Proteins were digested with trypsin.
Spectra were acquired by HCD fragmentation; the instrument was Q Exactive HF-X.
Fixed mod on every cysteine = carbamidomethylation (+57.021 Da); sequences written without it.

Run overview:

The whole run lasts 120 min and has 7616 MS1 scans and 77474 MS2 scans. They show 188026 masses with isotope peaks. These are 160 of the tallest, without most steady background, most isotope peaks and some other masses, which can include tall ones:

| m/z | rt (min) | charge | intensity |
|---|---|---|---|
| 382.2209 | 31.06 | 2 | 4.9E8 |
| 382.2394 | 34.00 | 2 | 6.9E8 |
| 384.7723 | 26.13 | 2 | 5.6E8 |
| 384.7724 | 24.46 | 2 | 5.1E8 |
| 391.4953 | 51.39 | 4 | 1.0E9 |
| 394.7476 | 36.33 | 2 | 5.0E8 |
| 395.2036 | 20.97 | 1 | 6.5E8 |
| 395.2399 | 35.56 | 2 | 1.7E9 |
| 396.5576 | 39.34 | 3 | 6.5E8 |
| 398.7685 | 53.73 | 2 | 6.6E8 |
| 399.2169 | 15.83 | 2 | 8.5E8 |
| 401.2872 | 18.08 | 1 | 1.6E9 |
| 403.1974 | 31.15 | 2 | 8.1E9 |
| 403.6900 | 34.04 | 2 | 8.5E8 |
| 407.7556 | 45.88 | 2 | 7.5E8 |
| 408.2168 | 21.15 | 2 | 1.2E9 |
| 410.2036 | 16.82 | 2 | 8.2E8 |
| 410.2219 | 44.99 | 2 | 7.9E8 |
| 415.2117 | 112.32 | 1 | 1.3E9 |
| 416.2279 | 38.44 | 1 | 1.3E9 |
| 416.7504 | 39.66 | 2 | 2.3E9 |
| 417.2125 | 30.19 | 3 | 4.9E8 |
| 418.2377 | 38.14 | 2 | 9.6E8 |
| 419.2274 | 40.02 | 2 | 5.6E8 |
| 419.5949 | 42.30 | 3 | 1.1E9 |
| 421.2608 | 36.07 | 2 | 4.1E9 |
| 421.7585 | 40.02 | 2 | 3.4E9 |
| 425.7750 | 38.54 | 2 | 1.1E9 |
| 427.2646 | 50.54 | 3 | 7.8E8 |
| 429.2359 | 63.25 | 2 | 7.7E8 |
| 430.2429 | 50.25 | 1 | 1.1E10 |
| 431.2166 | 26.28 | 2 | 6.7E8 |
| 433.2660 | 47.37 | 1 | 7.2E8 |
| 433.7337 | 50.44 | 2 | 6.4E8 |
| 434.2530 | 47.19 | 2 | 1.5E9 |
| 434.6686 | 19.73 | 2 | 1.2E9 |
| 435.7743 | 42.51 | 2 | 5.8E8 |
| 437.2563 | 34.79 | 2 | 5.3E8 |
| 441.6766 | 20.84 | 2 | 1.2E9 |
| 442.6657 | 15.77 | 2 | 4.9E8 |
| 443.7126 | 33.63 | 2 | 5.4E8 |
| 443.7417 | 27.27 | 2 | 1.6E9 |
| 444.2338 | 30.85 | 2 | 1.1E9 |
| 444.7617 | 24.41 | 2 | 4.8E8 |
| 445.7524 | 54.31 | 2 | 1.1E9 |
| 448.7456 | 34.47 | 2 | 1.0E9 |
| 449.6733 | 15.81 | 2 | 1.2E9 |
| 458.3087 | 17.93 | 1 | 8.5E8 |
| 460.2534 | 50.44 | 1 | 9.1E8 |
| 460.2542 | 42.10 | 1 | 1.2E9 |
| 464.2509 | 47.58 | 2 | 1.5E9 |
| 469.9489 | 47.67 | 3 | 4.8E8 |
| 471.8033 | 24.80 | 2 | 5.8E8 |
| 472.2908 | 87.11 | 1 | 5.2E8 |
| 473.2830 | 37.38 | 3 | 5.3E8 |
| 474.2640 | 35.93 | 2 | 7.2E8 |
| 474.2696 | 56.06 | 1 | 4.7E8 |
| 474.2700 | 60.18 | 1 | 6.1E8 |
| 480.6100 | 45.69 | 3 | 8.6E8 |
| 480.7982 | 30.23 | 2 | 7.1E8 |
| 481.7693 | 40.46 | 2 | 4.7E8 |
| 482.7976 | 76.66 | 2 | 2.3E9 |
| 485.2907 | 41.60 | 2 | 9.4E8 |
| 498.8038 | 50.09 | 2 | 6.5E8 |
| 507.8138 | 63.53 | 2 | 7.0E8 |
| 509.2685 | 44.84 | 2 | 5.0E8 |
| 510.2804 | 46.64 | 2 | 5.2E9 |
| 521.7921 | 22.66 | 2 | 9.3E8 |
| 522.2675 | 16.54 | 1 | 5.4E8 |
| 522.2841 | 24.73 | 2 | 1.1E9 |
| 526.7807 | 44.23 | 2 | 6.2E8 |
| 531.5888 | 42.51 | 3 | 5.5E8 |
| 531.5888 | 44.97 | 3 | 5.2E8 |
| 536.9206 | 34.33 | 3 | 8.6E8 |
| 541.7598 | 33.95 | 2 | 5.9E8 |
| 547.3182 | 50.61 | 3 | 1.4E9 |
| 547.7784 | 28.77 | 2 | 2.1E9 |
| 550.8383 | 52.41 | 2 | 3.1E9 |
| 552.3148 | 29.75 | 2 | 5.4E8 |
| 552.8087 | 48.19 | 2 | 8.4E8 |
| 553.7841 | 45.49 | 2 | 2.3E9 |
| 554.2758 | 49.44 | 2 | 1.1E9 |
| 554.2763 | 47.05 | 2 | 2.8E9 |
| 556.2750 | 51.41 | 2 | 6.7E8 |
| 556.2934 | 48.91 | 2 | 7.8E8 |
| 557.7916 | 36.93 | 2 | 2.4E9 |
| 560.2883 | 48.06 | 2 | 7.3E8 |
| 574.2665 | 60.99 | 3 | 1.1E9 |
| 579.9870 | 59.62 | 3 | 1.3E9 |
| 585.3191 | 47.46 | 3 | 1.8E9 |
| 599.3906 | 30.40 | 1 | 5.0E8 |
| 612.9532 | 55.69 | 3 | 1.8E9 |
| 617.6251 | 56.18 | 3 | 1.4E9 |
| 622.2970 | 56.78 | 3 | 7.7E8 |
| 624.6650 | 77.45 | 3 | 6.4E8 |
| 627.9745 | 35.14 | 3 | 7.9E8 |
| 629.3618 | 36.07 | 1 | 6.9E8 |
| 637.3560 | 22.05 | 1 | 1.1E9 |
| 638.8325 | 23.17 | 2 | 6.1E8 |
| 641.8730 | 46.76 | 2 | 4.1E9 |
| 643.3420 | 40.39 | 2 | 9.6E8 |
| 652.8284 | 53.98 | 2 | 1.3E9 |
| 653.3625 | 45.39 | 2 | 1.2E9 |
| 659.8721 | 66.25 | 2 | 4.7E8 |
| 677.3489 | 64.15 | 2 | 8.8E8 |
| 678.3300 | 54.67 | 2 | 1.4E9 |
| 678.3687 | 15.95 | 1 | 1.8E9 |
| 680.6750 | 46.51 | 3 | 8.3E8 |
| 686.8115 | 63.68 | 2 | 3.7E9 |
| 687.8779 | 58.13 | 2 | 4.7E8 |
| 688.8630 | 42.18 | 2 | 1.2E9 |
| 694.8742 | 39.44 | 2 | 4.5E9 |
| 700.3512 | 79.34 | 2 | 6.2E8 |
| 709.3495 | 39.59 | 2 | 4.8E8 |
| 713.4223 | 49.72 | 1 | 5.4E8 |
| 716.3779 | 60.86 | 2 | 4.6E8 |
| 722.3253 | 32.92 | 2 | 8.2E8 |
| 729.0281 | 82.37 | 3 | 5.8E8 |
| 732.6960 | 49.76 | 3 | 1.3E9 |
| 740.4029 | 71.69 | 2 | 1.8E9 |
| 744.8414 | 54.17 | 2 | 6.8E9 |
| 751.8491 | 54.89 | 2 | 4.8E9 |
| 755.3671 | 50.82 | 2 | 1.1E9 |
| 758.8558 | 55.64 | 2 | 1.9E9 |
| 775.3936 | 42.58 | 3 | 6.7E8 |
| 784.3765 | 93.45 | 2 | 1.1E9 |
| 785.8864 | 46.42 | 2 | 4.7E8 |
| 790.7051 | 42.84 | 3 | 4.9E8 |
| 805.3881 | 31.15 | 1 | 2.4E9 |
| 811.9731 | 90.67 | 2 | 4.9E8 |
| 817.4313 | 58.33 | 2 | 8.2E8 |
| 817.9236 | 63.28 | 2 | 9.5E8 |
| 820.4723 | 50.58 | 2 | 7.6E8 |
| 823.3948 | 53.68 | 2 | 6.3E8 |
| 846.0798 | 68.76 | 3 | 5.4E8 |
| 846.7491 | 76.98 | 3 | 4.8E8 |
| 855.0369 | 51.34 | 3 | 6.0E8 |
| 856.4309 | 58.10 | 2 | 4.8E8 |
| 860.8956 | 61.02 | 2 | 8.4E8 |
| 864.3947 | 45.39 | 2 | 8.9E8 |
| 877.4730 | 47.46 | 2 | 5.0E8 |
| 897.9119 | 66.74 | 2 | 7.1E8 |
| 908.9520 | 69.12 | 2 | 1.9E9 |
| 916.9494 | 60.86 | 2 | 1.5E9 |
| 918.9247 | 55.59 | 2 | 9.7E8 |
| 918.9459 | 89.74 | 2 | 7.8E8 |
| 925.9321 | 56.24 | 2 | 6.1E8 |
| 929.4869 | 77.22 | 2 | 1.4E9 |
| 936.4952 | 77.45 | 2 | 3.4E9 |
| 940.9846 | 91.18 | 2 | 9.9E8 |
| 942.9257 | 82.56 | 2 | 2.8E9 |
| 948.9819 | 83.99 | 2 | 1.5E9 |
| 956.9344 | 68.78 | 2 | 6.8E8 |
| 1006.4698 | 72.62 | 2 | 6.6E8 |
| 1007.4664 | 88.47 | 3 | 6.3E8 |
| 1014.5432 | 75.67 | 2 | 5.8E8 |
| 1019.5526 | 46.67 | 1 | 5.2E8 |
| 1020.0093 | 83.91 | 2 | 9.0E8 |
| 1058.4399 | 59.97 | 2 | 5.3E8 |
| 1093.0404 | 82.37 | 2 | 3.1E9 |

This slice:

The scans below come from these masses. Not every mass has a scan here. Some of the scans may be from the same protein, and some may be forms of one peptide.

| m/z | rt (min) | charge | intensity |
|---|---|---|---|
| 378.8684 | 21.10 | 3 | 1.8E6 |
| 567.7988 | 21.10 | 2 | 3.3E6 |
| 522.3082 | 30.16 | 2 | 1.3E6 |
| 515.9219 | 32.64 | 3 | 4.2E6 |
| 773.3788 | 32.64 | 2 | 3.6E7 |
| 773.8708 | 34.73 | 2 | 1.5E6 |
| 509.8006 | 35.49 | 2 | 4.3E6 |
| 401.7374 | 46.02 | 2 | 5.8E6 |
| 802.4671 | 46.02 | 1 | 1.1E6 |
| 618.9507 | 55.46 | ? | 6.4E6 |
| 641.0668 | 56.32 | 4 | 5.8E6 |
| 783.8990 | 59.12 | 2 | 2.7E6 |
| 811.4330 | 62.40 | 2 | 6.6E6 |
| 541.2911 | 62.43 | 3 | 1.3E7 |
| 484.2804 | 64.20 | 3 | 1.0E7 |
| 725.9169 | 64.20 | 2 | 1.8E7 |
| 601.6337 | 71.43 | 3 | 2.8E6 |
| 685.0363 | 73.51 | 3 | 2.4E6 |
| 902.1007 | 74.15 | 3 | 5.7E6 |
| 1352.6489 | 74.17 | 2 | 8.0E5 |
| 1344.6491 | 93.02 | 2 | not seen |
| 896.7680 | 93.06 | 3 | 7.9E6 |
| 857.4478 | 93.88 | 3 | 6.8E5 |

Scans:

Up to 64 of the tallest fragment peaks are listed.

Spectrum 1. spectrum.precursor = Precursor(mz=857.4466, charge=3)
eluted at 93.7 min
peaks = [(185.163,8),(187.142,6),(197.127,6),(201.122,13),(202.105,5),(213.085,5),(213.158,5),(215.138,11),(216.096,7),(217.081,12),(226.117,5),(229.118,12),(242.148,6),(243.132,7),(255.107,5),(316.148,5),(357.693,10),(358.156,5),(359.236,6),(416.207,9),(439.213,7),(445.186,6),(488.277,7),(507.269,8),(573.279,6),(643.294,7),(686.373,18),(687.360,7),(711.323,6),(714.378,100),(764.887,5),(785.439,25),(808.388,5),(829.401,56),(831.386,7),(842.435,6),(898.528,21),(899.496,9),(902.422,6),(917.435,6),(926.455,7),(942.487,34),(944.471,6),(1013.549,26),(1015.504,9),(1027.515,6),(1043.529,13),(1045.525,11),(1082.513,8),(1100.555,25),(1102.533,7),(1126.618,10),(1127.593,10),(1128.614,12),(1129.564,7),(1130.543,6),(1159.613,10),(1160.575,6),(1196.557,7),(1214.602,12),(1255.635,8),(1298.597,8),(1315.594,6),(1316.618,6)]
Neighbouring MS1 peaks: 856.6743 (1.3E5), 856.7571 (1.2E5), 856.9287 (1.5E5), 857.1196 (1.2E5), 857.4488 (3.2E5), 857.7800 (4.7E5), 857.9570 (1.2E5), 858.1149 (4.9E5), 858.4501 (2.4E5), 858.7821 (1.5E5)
Proposed sequence: TDLDKLVIDLETNGTIDPEEAIR
Match confidence: high, 99%
Peaks accounted for: 185.163 (int(LV-CO)), 187.142 (int(TI-CO)), 197.127 (int(TI-H2O)), 201.122 (int(DL-CO)), 213.085 (int(DP)), 213.158 (int(LV)), 215.138 (int(TI)), 216.096 (int(TN)), 217.081 (b2), 229.118 (int(DL)), 243.132 (int(LE)), 357.693 (y6²⁺), 359.236 (y3), 445.186 (b4), 488.277 (y4), 573.279 (b5), 686.373 (b6), 714.378 (y6), 785.439 (b7), 829.401 (y7), 898.528 (b8), 942.487 (y8), 1013.549 (b9), 1043.529 (y9), 1100.555 (y10), 1126.618 (b10), 1214.602 (y11), 1298.597 (y12-NH3)

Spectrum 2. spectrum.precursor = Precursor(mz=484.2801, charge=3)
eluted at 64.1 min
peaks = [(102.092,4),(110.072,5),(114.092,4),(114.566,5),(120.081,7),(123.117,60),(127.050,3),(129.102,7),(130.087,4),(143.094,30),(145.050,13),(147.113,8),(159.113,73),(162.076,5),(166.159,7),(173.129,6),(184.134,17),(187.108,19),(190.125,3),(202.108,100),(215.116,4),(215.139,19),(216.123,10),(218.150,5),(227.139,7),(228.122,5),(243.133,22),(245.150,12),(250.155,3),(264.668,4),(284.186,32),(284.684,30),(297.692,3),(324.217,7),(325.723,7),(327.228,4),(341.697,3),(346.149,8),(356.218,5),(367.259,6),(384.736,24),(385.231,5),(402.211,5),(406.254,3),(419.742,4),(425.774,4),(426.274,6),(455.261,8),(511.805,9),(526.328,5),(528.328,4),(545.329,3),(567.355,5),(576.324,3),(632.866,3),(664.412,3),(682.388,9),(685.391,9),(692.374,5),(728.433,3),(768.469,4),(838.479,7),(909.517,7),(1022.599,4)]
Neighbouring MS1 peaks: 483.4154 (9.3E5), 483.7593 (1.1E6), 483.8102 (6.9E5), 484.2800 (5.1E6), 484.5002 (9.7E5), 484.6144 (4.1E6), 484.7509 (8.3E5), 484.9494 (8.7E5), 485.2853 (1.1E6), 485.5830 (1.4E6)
Proposed sequence: SVLELAGVHDVLAK
Match confidence: high, 99%
Peaks accounted for: 110.072 (imm(H)), 129.102 (y1-H2O), 130.087 (y1-NH3), 147.113 (y1), 159.113 (a2), 187.108 (b2), 218.150 (y2), 341.697 (y6²⁺), 356.218 (int(LEL)), 419.742 (y8²⁺), 455.261 (y9²⁺), 511.805 (y10²⁺), 545.329 (y5), 576.324 (y11²⁺), 632.866 (y12²⁺), 682.388 (y6), 838.479 (y8), 909.517 (y9), 1022.599 (y10)

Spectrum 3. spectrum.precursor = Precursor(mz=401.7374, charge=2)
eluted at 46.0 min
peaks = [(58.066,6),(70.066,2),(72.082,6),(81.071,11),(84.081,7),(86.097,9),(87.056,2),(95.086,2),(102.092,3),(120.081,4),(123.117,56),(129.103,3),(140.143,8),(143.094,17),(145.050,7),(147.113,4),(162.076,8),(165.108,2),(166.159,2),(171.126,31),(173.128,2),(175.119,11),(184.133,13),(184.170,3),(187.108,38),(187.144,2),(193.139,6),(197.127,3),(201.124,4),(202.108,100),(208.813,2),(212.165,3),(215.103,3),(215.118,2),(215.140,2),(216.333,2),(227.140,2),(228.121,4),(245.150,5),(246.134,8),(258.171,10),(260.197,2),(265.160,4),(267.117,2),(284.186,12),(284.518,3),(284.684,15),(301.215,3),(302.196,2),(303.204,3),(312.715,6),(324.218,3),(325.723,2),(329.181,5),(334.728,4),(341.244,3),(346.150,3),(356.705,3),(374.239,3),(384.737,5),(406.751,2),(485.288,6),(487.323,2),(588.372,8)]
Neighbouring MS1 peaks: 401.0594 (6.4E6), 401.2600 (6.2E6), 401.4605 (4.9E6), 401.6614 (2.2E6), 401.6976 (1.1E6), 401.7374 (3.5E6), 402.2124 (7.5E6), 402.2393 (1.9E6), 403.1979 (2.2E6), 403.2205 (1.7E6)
Proposed sequence: DVTLNIK
Match confidence: fairly high, 90%
Peaks accounted for: 72.082 (imm(V)), 84.081 (imm(K-NH3)), 86.097 (imm(L/I)), 87.056 (imm(N)), 129.103 (y1-H2O), 147.113 (y1), 187.108 (a2), 215.103 (b2), 260.197 (y2), 374.239 (y3), 487.323 (y4), 588.372 (y5)

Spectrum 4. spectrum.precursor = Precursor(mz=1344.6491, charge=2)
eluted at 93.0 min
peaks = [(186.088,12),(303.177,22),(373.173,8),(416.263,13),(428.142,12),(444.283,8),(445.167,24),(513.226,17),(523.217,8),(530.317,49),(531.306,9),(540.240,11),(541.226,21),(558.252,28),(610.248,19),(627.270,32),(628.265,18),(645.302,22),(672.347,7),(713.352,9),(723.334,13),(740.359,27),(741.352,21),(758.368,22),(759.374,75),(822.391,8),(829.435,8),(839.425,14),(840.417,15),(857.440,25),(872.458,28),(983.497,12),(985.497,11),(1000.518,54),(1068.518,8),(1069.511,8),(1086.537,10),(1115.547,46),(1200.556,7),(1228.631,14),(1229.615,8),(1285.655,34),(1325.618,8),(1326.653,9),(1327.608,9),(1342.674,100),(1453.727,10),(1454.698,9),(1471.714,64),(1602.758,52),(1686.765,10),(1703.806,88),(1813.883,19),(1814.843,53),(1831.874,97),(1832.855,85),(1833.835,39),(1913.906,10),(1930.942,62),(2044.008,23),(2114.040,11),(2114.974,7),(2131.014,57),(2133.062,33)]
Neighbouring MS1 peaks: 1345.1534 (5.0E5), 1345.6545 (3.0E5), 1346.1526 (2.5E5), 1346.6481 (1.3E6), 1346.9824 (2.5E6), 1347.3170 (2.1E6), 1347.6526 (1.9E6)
Proposed sequence: NASDGISLVQTMEGGLDQINDNLQR
Match confidence: high, 99%
Peaks accounted for: 186.088 (b2), 303.177 (y2), 373.173 (int(SDGI)), 416.263 (y3), 428.142 (b5-NH3), 445.167 (b5), 540.240 (b6-H2O), 541.226 (b6-NH3), 558.252 (b6), 627.270 (b7-H2O), 628.265 (b7-NH3), 740.359 (b8-H2O), 741.352 (b8-NH3), 758.368 (b8), 759.374 (y6), 839.425 (b9-H2O), 840.417 (b9-NH3), 857.440 (b9), 872.458 (y7), 983.497 (y8-NH3), 985.497 (b10), 1000.518 (y8), 1069.511 (b11-NH3), 1086.537 (b11), 1115.547 (y9), 1200.556 (b12-NH3), 1228.631 (y10), 1285.655 (y11), 1342.674 (y12), 1454.698 (y13-NH3), 1471.714 (y13), 1602.758 (y14), 1686.765 (y15-NH3), 1703.806 (y15), 1814.843 (y16-NH3), 1831.874 (y16), 1913.906 (y17-NH3), 1930.942 (y17), 2044.008 (y18), 2114.040 (y19-NH3)

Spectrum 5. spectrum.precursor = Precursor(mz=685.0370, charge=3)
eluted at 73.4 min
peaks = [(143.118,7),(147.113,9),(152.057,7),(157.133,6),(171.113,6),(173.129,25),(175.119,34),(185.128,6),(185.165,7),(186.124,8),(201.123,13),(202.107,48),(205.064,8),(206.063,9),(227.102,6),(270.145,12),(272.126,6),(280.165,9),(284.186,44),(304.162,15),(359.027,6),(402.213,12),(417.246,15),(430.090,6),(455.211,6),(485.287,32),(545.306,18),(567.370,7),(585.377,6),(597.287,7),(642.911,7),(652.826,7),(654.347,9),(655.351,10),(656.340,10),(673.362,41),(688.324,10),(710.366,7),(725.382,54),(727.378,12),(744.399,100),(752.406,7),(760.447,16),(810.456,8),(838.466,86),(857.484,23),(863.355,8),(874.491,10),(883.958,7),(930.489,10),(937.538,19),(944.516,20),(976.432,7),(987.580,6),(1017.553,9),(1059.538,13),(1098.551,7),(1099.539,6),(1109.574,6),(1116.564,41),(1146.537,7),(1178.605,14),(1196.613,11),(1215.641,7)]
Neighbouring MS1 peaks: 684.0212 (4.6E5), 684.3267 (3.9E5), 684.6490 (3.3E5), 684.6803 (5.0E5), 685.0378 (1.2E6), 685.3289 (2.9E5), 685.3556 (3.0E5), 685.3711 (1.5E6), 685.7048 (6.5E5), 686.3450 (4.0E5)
Proposed sequence: KPELDAALVGDSIAQQLER
Match confidence: medium, 75%
Peaks accounted for: 157.133 (int(AL-CO)), 173.129 (int(SI-CO)), 175.119 (y1), 185.128 (int(AL)), 201.123 (int(SI)), 227.102 (int(PE)), 272.126 (int(VGD)), 304.162 (y2), 417.246 (y3), 455.211 (int(PELD)), 545.306 (y4), 597.287 (int(PELDAA)), 654.347 (b6), 655.351 (b13²⁺), 656.340 (y5-NH3), 673.362 (y5), 725.382 (b7), 727.378 (y6-NH3), 744.399 (y6), 838.466 (b8), 857.484 (y7), 937.538 (b9), 944.516 (y8), 1059.538 (y9), 1098.551 (y10-H2O), 1099.539 (y10-NH3), 1109.574 (b11), 1116.564 (y10), 1178.605 (b12-H2O), 1196.613 (b12), 1215.641 (y11)

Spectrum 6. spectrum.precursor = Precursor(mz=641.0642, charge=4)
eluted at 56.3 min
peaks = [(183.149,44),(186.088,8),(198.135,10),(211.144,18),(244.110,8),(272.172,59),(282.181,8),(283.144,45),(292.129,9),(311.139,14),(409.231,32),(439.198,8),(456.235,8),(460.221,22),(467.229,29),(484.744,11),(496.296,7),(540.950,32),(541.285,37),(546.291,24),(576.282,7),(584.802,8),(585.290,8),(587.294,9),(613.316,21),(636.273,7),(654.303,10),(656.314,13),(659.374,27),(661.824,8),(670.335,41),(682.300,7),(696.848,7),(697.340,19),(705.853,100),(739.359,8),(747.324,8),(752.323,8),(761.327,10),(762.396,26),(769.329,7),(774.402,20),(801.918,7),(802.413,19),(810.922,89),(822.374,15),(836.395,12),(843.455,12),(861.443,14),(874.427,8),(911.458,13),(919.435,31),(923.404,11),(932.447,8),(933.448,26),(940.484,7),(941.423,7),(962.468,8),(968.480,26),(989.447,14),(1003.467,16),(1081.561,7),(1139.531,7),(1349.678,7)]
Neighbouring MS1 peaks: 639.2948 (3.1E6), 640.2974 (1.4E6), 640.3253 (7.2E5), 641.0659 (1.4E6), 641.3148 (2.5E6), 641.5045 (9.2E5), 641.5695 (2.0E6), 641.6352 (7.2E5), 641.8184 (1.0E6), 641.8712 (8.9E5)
Proposed sequence: FYQGWSATPIANGSLGHDIHHPR
Match confidence: high, 99%
Peaks accounted for: 183.149 (int(PI-CO)), 186.088 (int(QG)), 211.144 (int(PI)), 244.110 (int(GW)), 272.172 (y2), 282.181 (int(PIA)), 283.144 (a2), 292.129 (int(YQ)), 311.139 (b2), 409.231 (y3), 439.198 (b3), 456.235 (y7²⁺), 484.744 (y8²⁺), 540.950 (y15³⁺), 541.285 (y9²⁺), 546.291 (y4), 584.802 (y10²⁺), 613.316 (y11²⁺), 654.303 (a5), 659.374 (y5), 661.824 (y12-NH3²⁺), 670.335 (y12²⁺), 682.300 (b5), 696.848 (y13-H2O²⁺), 697.340 (y13-NH3²⁺), 705.853 (y13²⁺), 762.396 (y14²⁺), 769.329 (b6), 774.402 (y6), 801.918 (y15-H2O²⁺), 802.413 (y15-NH3²⁺), 810.922 (y15²⁺), 861.443 (y16²⁺), 911.458 (y7), 923.404 (b8-H2O), 940.484 (y18²⁺), 941.423 (b8), 968.480 (y8), 1081.561 (y9)

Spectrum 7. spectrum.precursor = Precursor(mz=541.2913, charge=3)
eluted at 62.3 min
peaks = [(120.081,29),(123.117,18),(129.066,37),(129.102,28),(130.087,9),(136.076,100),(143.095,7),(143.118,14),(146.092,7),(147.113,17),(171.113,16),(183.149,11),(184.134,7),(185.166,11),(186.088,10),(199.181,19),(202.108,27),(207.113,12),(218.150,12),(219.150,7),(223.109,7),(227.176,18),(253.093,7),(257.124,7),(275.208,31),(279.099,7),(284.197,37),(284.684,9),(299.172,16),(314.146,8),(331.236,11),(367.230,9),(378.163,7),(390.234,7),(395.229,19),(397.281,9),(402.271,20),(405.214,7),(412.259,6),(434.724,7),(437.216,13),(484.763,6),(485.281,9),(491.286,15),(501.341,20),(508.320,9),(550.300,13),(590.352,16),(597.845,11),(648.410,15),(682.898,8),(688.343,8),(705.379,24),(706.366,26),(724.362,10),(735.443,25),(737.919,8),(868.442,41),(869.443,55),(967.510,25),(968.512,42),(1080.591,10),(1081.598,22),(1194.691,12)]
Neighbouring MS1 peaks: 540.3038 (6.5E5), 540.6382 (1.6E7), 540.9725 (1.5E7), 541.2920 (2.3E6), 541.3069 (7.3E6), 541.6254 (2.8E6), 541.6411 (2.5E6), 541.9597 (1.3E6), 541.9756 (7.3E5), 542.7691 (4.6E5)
Proposed sequence: IAHDISSYSFVALAK
Match confidence: high, 99%
Peaks accounted for: 120.081 (imm(F)), 129.102 (y1-H2O), 130.087 (y1-NH3), 136.076 (imm(Y)), 147.113 (y1), 218.150 (y2), 284.197 (int(VAL)), 331.236 (y3), 402.271 (y4), 405.214 (int(SFVA)), 437.216 (b4), 484.763 (y9-NH3²⁺), 501.341 (y5), 550.300 (b5), 648.410 (y6), 724.362 (b7), 735.443 (y7), 968.512 (y9-NH3)
Looks chimeric with: GAQGILLVYDVTDKK (3+), giving 129.066 (b2), 257.124 (b3), 275.208 (y2), 314.146 (b4), 390.234 (y3), 491.286 (y4), 590.352 (y5), 705.379 (y6), 868.442 (y7), 967.510 (y8), 1080.591 (y9)

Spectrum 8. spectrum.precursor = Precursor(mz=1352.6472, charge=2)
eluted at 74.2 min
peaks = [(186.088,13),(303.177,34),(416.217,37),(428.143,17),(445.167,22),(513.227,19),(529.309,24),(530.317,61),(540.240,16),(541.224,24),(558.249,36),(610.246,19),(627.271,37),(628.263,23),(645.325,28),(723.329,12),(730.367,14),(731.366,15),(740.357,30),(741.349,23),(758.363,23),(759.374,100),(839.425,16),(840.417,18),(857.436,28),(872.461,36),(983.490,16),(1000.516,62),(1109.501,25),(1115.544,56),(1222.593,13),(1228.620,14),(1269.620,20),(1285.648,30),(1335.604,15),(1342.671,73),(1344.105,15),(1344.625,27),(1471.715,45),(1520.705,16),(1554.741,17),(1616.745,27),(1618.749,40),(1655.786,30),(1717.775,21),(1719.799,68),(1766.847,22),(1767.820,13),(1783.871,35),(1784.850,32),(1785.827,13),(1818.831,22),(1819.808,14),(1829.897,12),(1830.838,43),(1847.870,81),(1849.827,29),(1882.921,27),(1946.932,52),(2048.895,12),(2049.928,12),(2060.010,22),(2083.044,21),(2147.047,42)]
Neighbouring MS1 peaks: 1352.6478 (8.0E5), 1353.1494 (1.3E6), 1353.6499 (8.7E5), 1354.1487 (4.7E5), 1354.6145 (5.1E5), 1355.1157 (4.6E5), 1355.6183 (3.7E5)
Relative to scan 4, this peptide measures about 16.00 Da heavier. Recurring here: scan 4's y6, y7, y8, y9, y10, y11, y12 and y13. Moved by the same mass: that scan's y14 to 1618.749, y15 to 1719.799, y16 to 1847.870, y17 to 1946.932, y18 to 2060.010.
Proposed sequence: NASDGISLVQTM(ox)EGGLDQINDNLQR
Match confidence: high, 99%
Peaks accounted for: 186.088 (b2), 303.177 (y2), 428.143 (b5-NH3), 445.167 (b5), 540.240 (b6-H2O), 541.224 (b6-NH3), 558.249 (b6), 627.271 (b7-H2O), 628.263 (b7-NH3), 645.325 (y5), 740.357 (b8-H2O), 741.349 (b8-NH3), 758.363 (b8), 759.374 (y6), 839.425 (b9-H2O), 840.417 (b9-NH3), 857.436 (b9), 872.461 (y7), 983.490 (y8-NH3), 1000.516 (y8), 1115.544 (y9), 1228.620 (y10), 1285.648 (y11), 1342.671 (y12), 1471.715 (y13), 1554.741 (y14-CH4SO), 1618.749 (y14), 1719.799 (y15), 1830.838 (y16-NH3), 1847.870 (y16), 1882.921 (y17-CH4SO), 1946.932 (y17), 2060.010 (y18), 2083.044 (y19-CH4SO), 2147.047 (y19)

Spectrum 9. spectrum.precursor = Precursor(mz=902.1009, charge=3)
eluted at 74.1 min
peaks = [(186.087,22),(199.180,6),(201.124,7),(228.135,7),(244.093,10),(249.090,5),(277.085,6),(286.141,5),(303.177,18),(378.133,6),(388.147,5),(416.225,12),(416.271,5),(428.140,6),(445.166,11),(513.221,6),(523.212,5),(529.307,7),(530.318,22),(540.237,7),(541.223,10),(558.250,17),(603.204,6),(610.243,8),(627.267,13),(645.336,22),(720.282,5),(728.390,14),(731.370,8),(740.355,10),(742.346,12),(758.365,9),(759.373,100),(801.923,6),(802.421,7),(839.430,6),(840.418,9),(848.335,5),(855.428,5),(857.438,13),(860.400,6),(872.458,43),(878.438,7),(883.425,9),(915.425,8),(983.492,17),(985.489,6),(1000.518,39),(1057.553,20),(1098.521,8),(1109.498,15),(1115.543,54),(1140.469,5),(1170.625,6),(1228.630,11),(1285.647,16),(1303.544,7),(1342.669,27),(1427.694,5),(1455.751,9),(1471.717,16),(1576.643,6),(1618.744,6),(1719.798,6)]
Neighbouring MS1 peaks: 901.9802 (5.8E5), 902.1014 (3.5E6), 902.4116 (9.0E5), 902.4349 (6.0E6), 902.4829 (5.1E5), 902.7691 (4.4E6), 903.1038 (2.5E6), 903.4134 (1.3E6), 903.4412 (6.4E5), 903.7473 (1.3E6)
Same neutral mass as scan 8, in a different charge state and at about the same time. Shared peaks include scan 8's y8, y9, y10, y11, y12, y13, y14 and y15.
Proposed sequence: NASDGISLVQTM(ox)EGGLDQINDNLQR
Match confidence: high, 99%
Peaks accounted for: 186.087 (b2), 201.124 (int(IS)), 228.135 (int(VQ)), 244.093 (int(DQ)), 249.090 (int(TM(ox))), 277.085 (int(M(ox)E)), 286.141 (int(DGI)), 303.177 (y2), 378.133 (int(TM(ox)E)), 388.147 (b4), 428.140 (b5-NH3), 445.166 (b5), 540.237 (b6-H2O), 541.223 (b6-NH3), 558.250 (b6), 627.267 (b7-H2O), 645.336 (y5), 740.355 (b8-H2O), 742.346 (y6-NH3), 758.365 (b8), 759.373 (y6), 839.430 (b9-H2O), 840.418 (b9-NH3), 855.428 (y7-NH3), 857.438 (b9), 860.400 (y15²⁺), 872.458 (y7), 915.425 (y16-H2O²⁺), 983.492 (y8-NH3), 985.489 (b10), 1000.518 (y8), 1098.521 (y9-NH3), 1115.543 (y9), 1228.630 (y10), 1285.647 (y11), 1342.669 (y12), 1471.717 (y13), 1618.744 (y14), 1719.798 (y15)

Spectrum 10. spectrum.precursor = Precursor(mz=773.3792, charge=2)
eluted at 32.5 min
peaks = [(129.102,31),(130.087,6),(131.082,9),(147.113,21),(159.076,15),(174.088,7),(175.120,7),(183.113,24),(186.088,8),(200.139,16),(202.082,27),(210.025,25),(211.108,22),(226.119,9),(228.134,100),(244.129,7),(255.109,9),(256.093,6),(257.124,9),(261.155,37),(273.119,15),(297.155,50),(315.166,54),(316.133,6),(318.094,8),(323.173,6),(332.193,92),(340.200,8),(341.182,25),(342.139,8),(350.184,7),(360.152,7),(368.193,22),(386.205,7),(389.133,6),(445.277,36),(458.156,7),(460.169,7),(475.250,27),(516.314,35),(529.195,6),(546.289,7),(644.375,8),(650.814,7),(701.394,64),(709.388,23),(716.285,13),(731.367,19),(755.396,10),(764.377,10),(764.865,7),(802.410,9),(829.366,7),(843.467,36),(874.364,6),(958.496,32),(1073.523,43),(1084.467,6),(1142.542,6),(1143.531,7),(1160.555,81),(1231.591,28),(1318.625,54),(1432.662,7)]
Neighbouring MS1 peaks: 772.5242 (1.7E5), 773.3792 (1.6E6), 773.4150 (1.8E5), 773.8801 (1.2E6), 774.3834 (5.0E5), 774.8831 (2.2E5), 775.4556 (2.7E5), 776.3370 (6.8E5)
Proposed sequence: INSASDDAAGQAIANK
Match confidence: high, 99%
Peaks accounted for: 129.102 (y1-H2O), 130.087 (y1-NH3), 131.082 (int(SA-CO)), 147.113 (y1), 159.076 (int(SA)), 174.088 (int(NS-CO)), 186.088 (int(GQ)), 200.139 (a2), 202.082 (int(NS)), 211.108 (b2-NH3), 228.134 (b2), 244.129 (y2-NH3), 255.109 (int(NSA-H2O)), 257.124 (int(AGQ)), 261.155 (y2), 273.119 (int(NSA)), 297.155 (b3-H2O), 315.166 (b3), 318.094 (int(SDD)), 332.193 (y3), 360.152 (int(NSAS)), 368.193 (b4-H2O), 386.205 (b4), 389.133 (int(ASDD)), 445.277 (y4), 516.314 (y5), 644.375 (y6), 650.814 (y14-H2O²⁺), 701.394 (y7), 764.377 (prec-H2O²⁺), 764.865 (prec-NH3²⁺), 843.467 (y9), 958.496 (y10), 1073.523 (y11), 1142.542 (y12-H2O), 1143.531 (y12-NH3), 1160.555 (y12), 1231.591 (y13), 1318.625 (y14), 1432.662 (y15)

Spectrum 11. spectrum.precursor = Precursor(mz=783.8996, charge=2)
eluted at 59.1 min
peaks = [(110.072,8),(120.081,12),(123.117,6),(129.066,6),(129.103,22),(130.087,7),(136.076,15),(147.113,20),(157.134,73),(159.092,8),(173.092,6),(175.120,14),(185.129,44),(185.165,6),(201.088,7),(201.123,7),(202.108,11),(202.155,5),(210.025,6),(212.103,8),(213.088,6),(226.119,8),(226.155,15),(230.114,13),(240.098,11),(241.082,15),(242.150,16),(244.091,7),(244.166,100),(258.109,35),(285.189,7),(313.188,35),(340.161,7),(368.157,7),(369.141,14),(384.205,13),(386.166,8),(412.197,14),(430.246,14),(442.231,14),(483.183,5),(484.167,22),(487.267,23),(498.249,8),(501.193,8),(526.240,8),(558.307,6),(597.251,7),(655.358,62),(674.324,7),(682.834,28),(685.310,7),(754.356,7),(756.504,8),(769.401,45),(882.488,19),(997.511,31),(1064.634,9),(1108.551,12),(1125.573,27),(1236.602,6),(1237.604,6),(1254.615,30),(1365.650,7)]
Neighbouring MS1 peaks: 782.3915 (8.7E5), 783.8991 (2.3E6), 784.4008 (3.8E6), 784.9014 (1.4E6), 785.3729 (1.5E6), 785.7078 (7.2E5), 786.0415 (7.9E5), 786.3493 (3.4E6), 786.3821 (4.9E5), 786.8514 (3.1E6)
Proposed sequence: ALQEQDINPAGWPK
Match confidence: high, 99%
Peaks accounted for: 129.066 (int(AG)), 129.103 (y1-H2O), 130.087 (y1-NH3), 147.113 (y1), 157.134 (a2), 159.092 (imm(W)), 185.129 (b2), 212.103 (int(NP)), 226.119 (int(PAG)), 226.155 (y2-H2O), 230.114 (int(QE-CO)), 240.098 (int(QE-H2O)), 242.150 (int(LQ)), 244.091 (int(QD)), 244.166 (y2), 258.109 (int(QE)), 285.189 (a3), 313.188 (b3), 340.161 (int(NPAG)), 368.157 (int(QEQ-H2O)), 386.166 (int(QEQ)), 412.197 (int(PAGW)), 430.246 (y3), 442.231 (b4), 487.267 (y4), 501.193 (int(QEQD)), 558.307 (y5), 655.358 (y6), 682.834 (y12-H2O²⁺), 685.310 (b6), 769.401 (y7), 882.488 (y8), 997.511 (y9), 1108.551 (y10-NH3), 1125.573 (y10), 1236.602 (y11-H2O), 1237.604 (y11-H2O 13C), 1254.615 (y11), 1365.650 (y12-NH3)

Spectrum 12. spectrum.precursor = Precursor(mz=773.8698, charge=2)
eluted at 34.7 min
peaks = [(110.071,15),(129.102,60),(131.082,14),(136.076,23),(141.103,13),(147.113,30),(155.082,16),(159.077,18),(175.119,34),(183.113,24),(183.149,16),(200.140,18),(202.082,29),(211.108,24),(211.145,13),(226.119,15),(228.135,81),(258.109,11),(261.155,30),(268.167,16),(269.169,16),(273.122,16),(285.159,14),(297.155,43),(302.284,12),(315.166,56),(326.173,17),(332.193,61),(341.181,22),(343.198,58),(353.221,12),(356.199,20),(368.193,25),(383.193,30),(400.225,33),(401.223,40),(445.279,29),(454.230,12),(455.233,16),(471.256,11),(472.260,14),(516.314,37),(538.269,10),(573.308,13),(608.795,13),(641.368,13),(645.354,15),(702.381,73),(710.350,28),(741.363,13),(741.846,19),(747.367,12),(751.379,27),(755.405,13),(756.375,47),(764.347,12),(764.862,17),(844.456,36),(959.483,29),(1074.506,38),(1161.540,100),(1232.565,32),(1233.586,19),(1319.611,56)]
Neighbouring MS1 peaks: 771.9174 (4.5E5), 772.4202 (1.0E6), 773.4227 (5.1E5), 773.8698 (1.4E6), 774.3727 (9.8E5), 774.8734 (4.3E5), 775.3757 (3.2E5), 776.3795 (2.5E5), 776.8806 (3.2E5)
Compared with scan 10, the neutral mass is about 0.98 Da heavier. Recurring here: that scan's b2, b3, y1, y2, y3, y4 and y5. Shifted by that mass: that scan's y6 to 645.354, y7 to 702.381, y9 to 844.456, y10 to 959.483, y11 to 1074.506.
Proposed sequence: INSASDDAAGQ(deam)AIANK
Match confidence: high, 98%
Peaks accounted for: 129.102 (y1-H2O), 131.082 (int(SA-CO)), 147.113 (y1), 159.077 (int(SA)), 200.140 (a2), 202.082 (int(NS)), 211.108 (b2-NH3), 228.135 (b2), 258.109 (int(DAA)), 261.155 (y2), 273.122 (int(NSA)), 297.155 (b3-H2O), 315.166 (b3), 332.193 (y3), 368.193 (b4-H2O), 445.279 (y4), 516.314 (y5), 645.354 (y6), 702.381 (y7), 764.862 (prec-H2O²⁺), 844.456 (y9), 959.483 (y10), 1074.506 (y11), 1161.540 (y12), 1232.565 (y13), 1319.611 (y14)

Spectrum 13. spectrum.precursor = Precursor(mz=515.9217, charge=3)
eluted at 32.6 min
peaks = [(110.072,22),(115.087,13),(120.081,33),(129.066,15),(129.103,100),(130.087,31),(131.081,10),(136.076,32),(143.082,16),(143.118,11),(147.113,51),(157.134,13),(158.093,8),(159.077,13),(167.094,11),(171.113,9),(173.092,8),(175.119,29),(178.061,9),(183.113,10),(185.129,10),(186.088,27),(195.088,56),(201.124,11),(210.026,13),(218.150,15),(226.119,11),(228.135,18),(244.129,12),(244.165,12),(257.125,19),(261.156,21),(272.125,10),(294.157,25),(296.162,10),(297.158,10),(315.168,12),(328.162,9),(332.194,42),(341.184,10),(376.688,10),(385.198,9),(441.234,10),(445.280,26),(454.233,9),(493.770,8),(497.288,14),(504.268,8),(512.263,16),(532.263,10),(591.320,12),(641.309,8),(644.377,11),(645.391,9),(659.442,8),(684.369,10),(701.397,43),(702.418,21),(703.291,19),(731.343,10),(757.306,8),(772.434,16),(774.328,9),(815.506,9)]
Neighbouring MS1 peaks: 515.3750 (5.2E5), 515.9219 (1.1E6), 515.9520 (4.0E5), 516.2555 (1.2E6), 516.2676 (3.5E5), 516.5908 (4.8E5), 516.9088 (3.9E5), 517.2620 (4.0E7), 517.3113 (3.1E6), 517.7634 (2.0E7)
The same neutral mass as scan 10, in a different charge state and at about the same time. Recurring here: that scan's b2, b3, y1, y2, y3, y4, y6 and y7.
Proposed sequence: INSASDDAAGQAIANK
Match confidence: high, 99%
Peaks accounted for: 129.103 (y1-H2O), 130.087 (y1-NH3), 131.081 (y2²⁺), 147.113 (y1), 228.135 (b2), 244.129 (y2-NH3), 257.125 (int(AGQ)), 261.156 (y2), 297.158 (b3-H2O), 315.168 (b3), 328.162 (int(AAGQ)), 332.194 (y3), 445.280 (y4), 644.377 (y6), 684.369 (y7-NH3), 701.397 (y7), 703.291 (b7), 757.306 (b8-NH3), 772.434 (y8), 774.328 (b8)

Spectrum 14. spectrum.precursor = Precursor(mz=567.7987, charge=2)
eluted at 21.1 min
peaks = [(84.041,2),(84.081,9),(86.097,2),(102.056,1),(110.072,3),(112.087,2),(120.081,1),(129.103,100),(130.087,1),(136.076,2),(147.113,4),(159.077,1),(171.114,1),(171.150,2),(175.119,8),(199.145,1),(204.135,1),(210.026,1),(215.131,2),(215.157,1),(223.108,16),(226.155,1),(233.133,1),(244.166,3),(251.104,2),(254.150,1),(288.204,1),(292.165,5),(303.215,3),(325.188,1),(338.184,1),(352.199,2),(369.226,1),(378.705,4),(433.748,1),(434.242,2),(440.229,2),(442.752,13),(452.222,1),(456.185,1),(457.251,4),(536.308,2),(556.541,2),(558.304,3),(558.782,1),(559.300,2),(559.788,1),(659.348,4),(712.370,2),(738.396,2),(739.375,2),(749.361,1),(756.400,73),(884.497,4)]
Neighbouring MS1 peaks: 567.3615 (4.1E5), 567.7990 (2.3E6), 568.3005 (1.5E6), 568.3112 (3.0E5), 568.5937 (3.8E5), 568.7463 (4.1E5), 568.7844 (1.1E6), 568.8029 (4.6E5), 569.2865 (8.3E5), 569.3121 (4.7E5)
Proposed sequence: SYKPTTPGQR
Match confidence: high, 99%
Peaks accounted for: 84.081 (imm(K-NH3)), 112.087 (imm(R-NH3)), 136.076 (imm(Y)), 175.119 (y1), 223.108 (a2), 226.155 (int(KP)), 251.104 (b2), 292.165 (int(YK)), 378.705 (y7²⁺), 433.748 (y8-H2O²⁺), 434.242 (y8-NH3²⁺), 440.229 (y4-NH3), 442.752 (y8²⁺), 457.251 (y4), 558.304 (y5), 659.348 (y6), 738.396 (y7-H2O), 739.375 (y7-NH3), 756.400 (y7), 884.497 (y8)

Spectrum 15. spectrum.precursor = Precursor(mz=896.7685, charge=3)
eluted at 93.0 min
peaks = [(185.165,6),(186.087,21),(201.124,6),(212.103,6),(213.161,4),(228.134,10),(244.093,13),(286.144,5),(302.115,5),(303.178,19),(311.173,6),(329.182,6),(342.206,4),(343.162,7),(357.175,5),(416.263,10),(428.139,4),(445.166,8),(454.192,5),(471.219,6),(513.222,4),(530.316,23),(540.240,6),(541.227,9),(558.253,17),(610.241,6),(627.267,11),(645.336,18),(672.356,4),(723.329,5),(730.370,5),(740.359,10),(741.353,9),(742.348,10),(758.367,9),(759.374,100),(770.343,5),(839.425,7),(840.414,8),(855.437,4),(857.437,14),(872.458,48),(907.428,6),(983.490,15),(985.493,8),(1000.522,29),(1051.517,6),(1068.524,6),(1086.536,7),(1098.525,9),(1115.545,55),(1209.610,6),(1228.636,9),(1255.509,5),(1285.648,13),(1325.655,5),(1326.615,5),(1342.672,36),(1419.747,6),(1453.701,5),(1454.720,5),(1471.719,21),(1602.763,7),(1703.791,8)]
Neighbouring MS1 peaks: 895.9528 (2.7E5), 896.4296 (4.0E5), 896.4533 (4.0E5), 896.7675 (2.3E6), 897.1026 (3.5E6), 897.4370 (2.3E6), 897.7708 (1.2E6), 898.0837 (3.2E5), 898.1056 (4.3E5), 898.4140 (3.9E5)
The same neutral mass as scan 4, in a different charge state and at about the same time. Recurring here: that scan's y8, y9, y10, y11, y12, y13, y14 and y15.
Proposed sequence: NASDGISLVQTMEGGLDQINDNLQR
Match confidence: high, 99%
Peaks accounted for: 185.165 (int(LV-CO)), 186.087 (b2), 201.124 (int(IS)), 213.161 (int(LV)), 228.134 (int(VQ)), 244.093 (int(DQ)), 303.178 (y2), 311.173 (int(VQT-H2O)), 329.182 (int(VQT)), 343.162 (int(IND)), 357.175 (int(LDQ)), 416.263 (y3), 428.139 (b5-NH3), 445.166 (b5), 471.219 (int(DQIN)), 540.240 (b6-H2O), 541.227 (b6-NH3), 558.253 (b6), 627.267 (b7-H2O), 645.336 (y5), 730.370 (a8), 740.359 (b8-H2O), 742.348 (y6-NH3), 758.367 (b8), 759.374 (y6), 839.425 (b9-H2O), 840.414 (b9-NH3), 855.437 (y7-NH3), 857.437 (b9), 872.458 (y7), 907.428 (y16-H2O²⁺), 983.490 (y8-NH3), 985.493 (b10), 1000.522 (y8), 1068.524 (b11-H2O), 1086.536 (b11), 1098.525 (y9-NH3), 1115.545 (y9), 1228.636 (y10), 1285.648 (y11), 1325.655 (y12-NH3), 1342.672 (y12), 1453.701 (y13-H2O), 1471.719 (y13), 1602.763 (y14), 1703.791 (y15)

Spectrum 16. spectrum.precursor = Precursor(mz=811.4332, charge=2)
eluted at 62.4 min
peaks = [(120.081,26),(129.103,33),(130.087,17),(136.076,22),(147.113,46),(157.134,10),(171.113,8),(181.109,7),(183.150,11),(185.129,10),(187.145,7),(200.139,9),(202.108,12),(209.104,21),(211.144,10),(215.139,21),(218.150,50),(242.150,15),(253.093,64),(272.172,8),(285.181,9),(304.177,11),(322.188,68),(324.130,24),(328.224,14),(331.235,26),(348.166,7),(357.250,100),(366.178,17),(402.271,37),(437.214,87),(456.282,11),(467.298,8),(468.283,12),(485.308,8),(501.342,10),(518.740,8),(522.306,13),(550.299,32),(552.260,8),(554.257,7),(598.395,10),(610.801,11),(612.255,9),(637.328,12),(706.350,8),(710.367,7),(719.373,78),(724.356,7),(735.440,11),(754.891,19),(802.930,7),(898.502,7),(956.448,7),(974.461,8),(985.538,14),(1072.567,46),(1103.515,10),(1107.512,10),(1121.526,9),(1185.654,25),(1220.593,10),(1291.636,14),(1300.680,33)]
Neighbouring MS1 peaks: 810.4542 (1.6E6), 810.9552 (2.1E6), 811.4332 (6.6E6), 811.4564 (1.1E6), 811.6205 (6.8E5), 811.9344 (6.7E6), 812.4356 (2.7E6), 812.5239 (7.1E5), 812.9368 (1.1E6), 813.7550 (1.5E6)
Same neutral mass as scan 7, in a different charge state and at about the same time. Recurring here: that scan's b5, b7, y1, y2, y3, y4, y5 and y7.
Proposed sequence: IAHDISSYSFVALAK
Match confidence: high, 99%
Peaks accounted for: 120.081 (imm(F)), 129.103 (y1-H2O), 130.087 (y1-NH3), 136.076 (imm(Y)), 147.113 (y1), 157.134 (a2), 171.113 (int(VA)), 181.109 (int(AH-CO)), 185.129 (b2), 200.139 (y2-H2O), 209.104 (int(AH)), 218.150 (y2), 253.093 (int(HD)), 304.177 (b3-H2O), 322.188 (b3), 324.130 (int(AHD)), 331.235 (y3), 366.178 (int(HDI)), 402.271 (y4), 437.214 (b4), 501.342 (y5), 522.306 (a5), 550.299 (b5), 552.260 (b10-H2O²⁺), 610.801 (b11²⁺), 637.328 (b6), 706.350 (b7-H2O), 710.367 (y13-H2O²⁺), 719.373 (y13²⁺), 724.356 (b7), 735.440 (y7), 754.891 (y14²⁺), 898.502 (y8), 956.448 (b9-H2O), 974.461 (b9), 985.538 (y9), 1072.567 (y10), 1103.515 (b10-H2O), 1121.526 (b10), 1185.654 (y11), 1220.593 (b11), 1291.636 (b12), 1300.680 (y12)

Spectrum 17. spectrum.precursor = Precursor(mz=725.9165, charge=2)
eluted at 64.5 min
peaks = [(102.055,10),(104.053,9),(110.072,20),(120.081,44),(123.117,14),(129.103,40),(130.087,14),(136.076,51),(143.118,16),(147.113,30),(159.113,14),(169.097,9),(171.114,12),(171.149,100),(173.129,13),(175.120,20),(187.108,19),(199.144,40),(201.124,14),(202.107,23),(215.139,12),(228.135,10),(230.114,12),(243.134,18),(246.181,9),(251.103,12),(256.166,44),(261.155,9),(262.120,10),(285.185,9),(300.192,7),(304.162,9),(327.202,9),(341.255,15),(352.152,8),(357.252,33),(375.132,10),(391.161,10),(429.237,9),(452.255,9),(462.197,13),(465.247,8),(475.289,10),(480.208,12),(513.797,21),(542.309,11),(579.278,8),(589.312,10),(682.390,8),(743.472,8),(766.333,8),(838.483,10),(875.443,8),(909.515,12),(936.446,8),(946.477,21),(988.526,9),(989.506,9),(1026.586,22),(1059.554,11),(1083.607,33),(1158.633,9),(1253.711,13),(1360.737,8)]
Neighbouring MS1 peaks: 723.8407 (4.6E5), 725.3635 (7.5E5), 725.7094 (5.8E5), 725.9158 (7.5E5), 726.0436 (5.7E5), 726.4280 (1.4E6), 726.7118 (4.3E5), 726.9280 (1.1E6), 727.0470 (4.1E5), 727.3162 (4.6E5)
Same neutral mass as scan 2, at another charge and at about the same time. Recurring here: scan 2's b2, y1, y6, y8 and y9.
Proposed sequence: SVLELAGVHDVLAK
Match confidence: high, 99%
Peaks accounted for: 102.055 (imm(E)), 110.072 (imm(H)), 129.103 (y1-H2O), 130.087 (y1-NH3), 147.113 (y1), 159.113 (a2), 169.097 (b2-H2O), 187.108 (b2), 201.124 (y2-NH3), 300.192 (b3), 429.237 (b4), 682.390 (y6), 838.483 (y8), 909.515 (y9)

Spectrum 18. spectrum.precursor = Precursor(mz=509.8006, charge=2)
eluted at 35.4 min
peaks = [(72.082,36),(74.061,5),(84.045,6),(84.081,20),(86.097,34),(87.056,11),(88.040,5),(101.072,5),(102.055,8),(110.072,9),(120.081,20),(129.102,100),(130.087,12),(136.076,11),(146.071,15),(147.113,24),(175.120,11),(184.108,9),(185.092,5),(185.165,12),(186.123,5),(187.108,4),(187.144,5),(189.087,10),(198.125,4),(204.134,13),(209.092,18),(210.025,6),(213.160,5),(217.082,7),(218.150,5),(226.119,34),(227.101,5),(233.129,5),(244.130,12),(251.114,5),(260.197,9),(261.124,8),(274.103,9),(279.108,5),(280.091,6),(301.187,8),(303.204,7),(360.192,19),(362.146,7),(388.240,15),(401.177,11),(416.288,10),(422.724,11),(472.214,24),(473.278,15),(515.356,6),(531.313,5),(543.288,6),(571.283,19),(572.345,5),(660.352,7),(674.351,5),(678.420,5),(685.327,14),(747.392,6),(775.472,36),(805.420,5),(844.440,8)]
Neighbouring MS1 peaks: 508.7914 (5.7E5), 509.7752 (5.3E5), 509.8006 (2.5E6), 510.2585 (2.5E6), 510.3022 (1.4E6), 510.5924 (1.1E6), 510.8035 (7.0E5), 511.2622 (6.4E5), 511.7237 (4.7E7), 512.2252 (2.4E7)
Proposed sequence: DKPYVLVGK
Match confidence: high, 99%
Peaks accounted for: 72.082 (imm(V)), 84.081 (imm(K-NH3)), 86.097 (imm(L/I)), 88.040 (a1), 129.102 (y1-H2O), 130.087 (y1-NH3), 136.076 (imm(Y)), 147.113 (y1), 186.123 (y2-H2O), 187.108 (y2-NH3), 204.134 (y2), 226.119 (b2-H2O), 227.101 (b2-NH3), 244.130 (b2), 303.204 (y3), 360.192 (int(PYV)), 388.240 (y7²⁺), 416.288 (y4), 473.278 (int(PYVL)), 515.356 (y5), 572.345 (int(PYVLV)), 678.420 (y6), 775.472 (y7)

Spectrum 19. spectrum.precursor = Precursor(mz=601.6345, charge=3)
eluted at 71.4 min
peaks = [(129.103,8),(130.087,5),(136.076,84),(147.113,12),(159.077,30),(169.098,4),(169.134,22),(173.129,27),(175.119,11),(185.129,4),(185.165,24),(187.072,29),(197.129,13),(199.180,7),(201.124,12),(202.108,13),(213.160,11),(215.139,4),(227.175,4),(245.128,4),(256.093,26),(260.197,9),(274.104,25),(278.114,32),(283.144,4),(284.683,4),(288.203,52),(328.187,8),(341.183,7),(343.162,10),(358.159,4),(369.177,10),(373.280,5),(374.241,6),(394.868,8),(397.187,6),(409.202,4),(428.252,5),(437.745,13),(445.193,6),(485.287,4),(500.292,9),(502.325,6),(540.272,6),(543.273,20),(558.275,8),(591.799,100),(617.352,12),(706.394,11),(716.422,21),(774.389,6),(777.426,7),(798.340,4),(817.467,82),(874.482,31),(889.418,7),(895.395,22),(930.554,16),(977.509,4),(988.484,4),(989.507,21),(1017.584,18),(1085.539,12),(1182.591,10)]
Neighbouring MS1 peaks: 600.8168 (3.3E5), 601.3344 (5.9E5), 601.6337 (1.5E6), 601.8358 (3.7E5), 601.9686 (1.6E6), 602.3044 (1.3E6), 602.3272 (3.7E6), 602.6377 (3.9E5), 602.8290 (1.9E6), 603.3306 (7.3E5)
Proposed sequence: GGYFPVPPVDSFHDIR
Match confidence: high, 99%
Peaks accounted for: 136.076 (imm(Y)), 175.119 (y1), 278.114 (b3), 288.203 (y2), 543.273 (y9²⁺), 591.799 (y10²⁺), 774.389 (y6), 889.418 (y7), 988.484 (y8), 1085.539 (y9), 1182.591 (y10)
Looks chimeric with: DASITVDELIK (2+), giving 147.113 (y1), 187.072 (b2), 260.197 (y2), 274.104 (b3), 373.280 (y3), 502.325 (y4), 617.352 (y5), 716.422 (y6), 817.467 (y7), 930.554 (y8), 1017.584 (y9)

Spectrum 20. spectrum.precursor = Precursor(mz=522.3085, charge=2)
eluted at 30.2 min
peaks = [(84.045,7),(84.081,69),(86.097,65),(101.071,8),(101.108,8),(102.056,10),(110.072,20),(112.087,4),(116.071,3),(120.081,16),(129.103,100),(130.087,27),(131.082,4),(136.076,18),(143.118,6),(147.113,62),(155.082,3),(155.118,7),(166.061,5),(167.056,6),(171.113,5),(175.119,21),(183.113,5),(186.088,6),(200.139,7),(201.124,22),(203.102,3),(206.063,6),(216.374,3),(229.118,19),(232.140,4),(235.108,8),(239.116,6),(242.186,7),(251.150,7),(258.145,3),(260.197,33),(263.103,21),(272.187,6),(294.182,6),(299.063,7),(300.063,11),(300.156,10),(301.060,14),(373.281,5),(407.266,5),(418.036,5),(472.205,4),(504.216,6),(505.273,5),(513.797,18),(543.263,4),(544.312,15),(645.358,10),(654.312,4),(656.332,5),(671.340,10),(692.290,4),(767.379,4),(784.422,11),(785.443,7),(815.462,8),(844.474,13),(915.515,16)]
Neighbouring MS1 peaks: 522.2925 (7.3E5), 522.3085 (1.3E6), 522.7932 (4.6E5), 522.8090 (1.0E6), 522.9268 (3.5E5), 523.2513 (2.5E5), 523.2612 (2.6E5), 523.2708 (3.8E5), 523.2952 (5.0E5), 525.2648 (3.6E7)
Proposed sequence: KADEVQILK
Match confidence: high, 99%
Peaks accounted for: 84.045 (imm(E-H2O)), 84.081 (imm(K-NH3)), 86.097 (imm(L/I)), 101.071 (imm(Q)), 101.108 (a1), 102.056 (imm(E)), 129.103 (y1-H2O), 130.087 (y1-NH3), 147.113 (y1), 183.113 (b2-NH3), 200.139 (b2), 242.186 (y2-H2O), 260.197 (y2), 373.281 (y3), 472.205 (int(DEVQ)), 513.797 (prec-NH3²⁺), 654.312 (b6-NH3), 671.340 (b6), 784.422 (b7), 844.474 (y7), 915.515 (y8)

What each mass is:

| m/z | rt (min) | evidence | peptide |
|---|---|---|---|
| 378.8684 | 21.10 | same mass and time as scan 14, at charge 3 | SYKPTTPGQR |
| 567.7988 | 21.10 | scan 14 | SYKPTTPGQR |
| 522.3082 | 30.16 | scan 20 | KADEVQILK |
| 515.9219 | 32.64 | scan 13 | INSASDDAAGQAIANK |
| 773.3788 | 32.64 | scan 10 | INSASDDAAGQAIANK |
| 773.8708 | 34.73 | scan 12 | INSASDDAAGQ(deam)AIANK |
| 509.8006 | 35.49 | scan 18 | DKPYVLVGK |
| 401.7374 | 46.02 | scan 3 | DVTLNIK |
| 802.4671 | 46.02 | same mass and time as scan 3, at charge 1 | DVTLNIK |
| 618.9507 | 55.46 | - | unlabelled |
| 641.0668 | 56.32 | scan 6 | FYQGWSATPIANGSLGHDIHHPR |
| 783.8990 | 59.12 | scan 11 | ALQEQDINPAGWPK |
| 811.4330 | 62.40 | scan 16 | IAHDISSYSFVALAK |
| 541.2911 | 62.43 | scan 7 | IAHDISSYSFVALAK |
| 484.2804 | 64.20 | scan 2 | SVLELAGVHDVLAK |
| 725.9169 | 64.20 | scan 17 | SVLELAGVHDVLAK |
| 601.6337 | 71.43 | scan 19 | GGYFPVPPVDSFHDIR |
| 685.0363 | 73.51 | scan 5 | KPELDAALVGDSIAQQLER (uncertain) |
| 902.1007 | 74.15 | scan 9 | NASDGISLVQTM(ox)EGGLDQINDNLQR |
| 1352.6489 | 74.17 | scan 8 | NASDGISLVQTM(ox)EGGLDQINDNLQR |
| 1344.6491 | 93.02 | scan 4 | NASDGISLVQTMEGGLDQINDNLQR |
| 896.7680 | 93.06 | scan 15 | NASDGISLVQTMEGGLDQINDNLQR |
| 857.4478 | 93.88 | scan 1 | TDLDKLVIDLETNGTIDPEEAIR |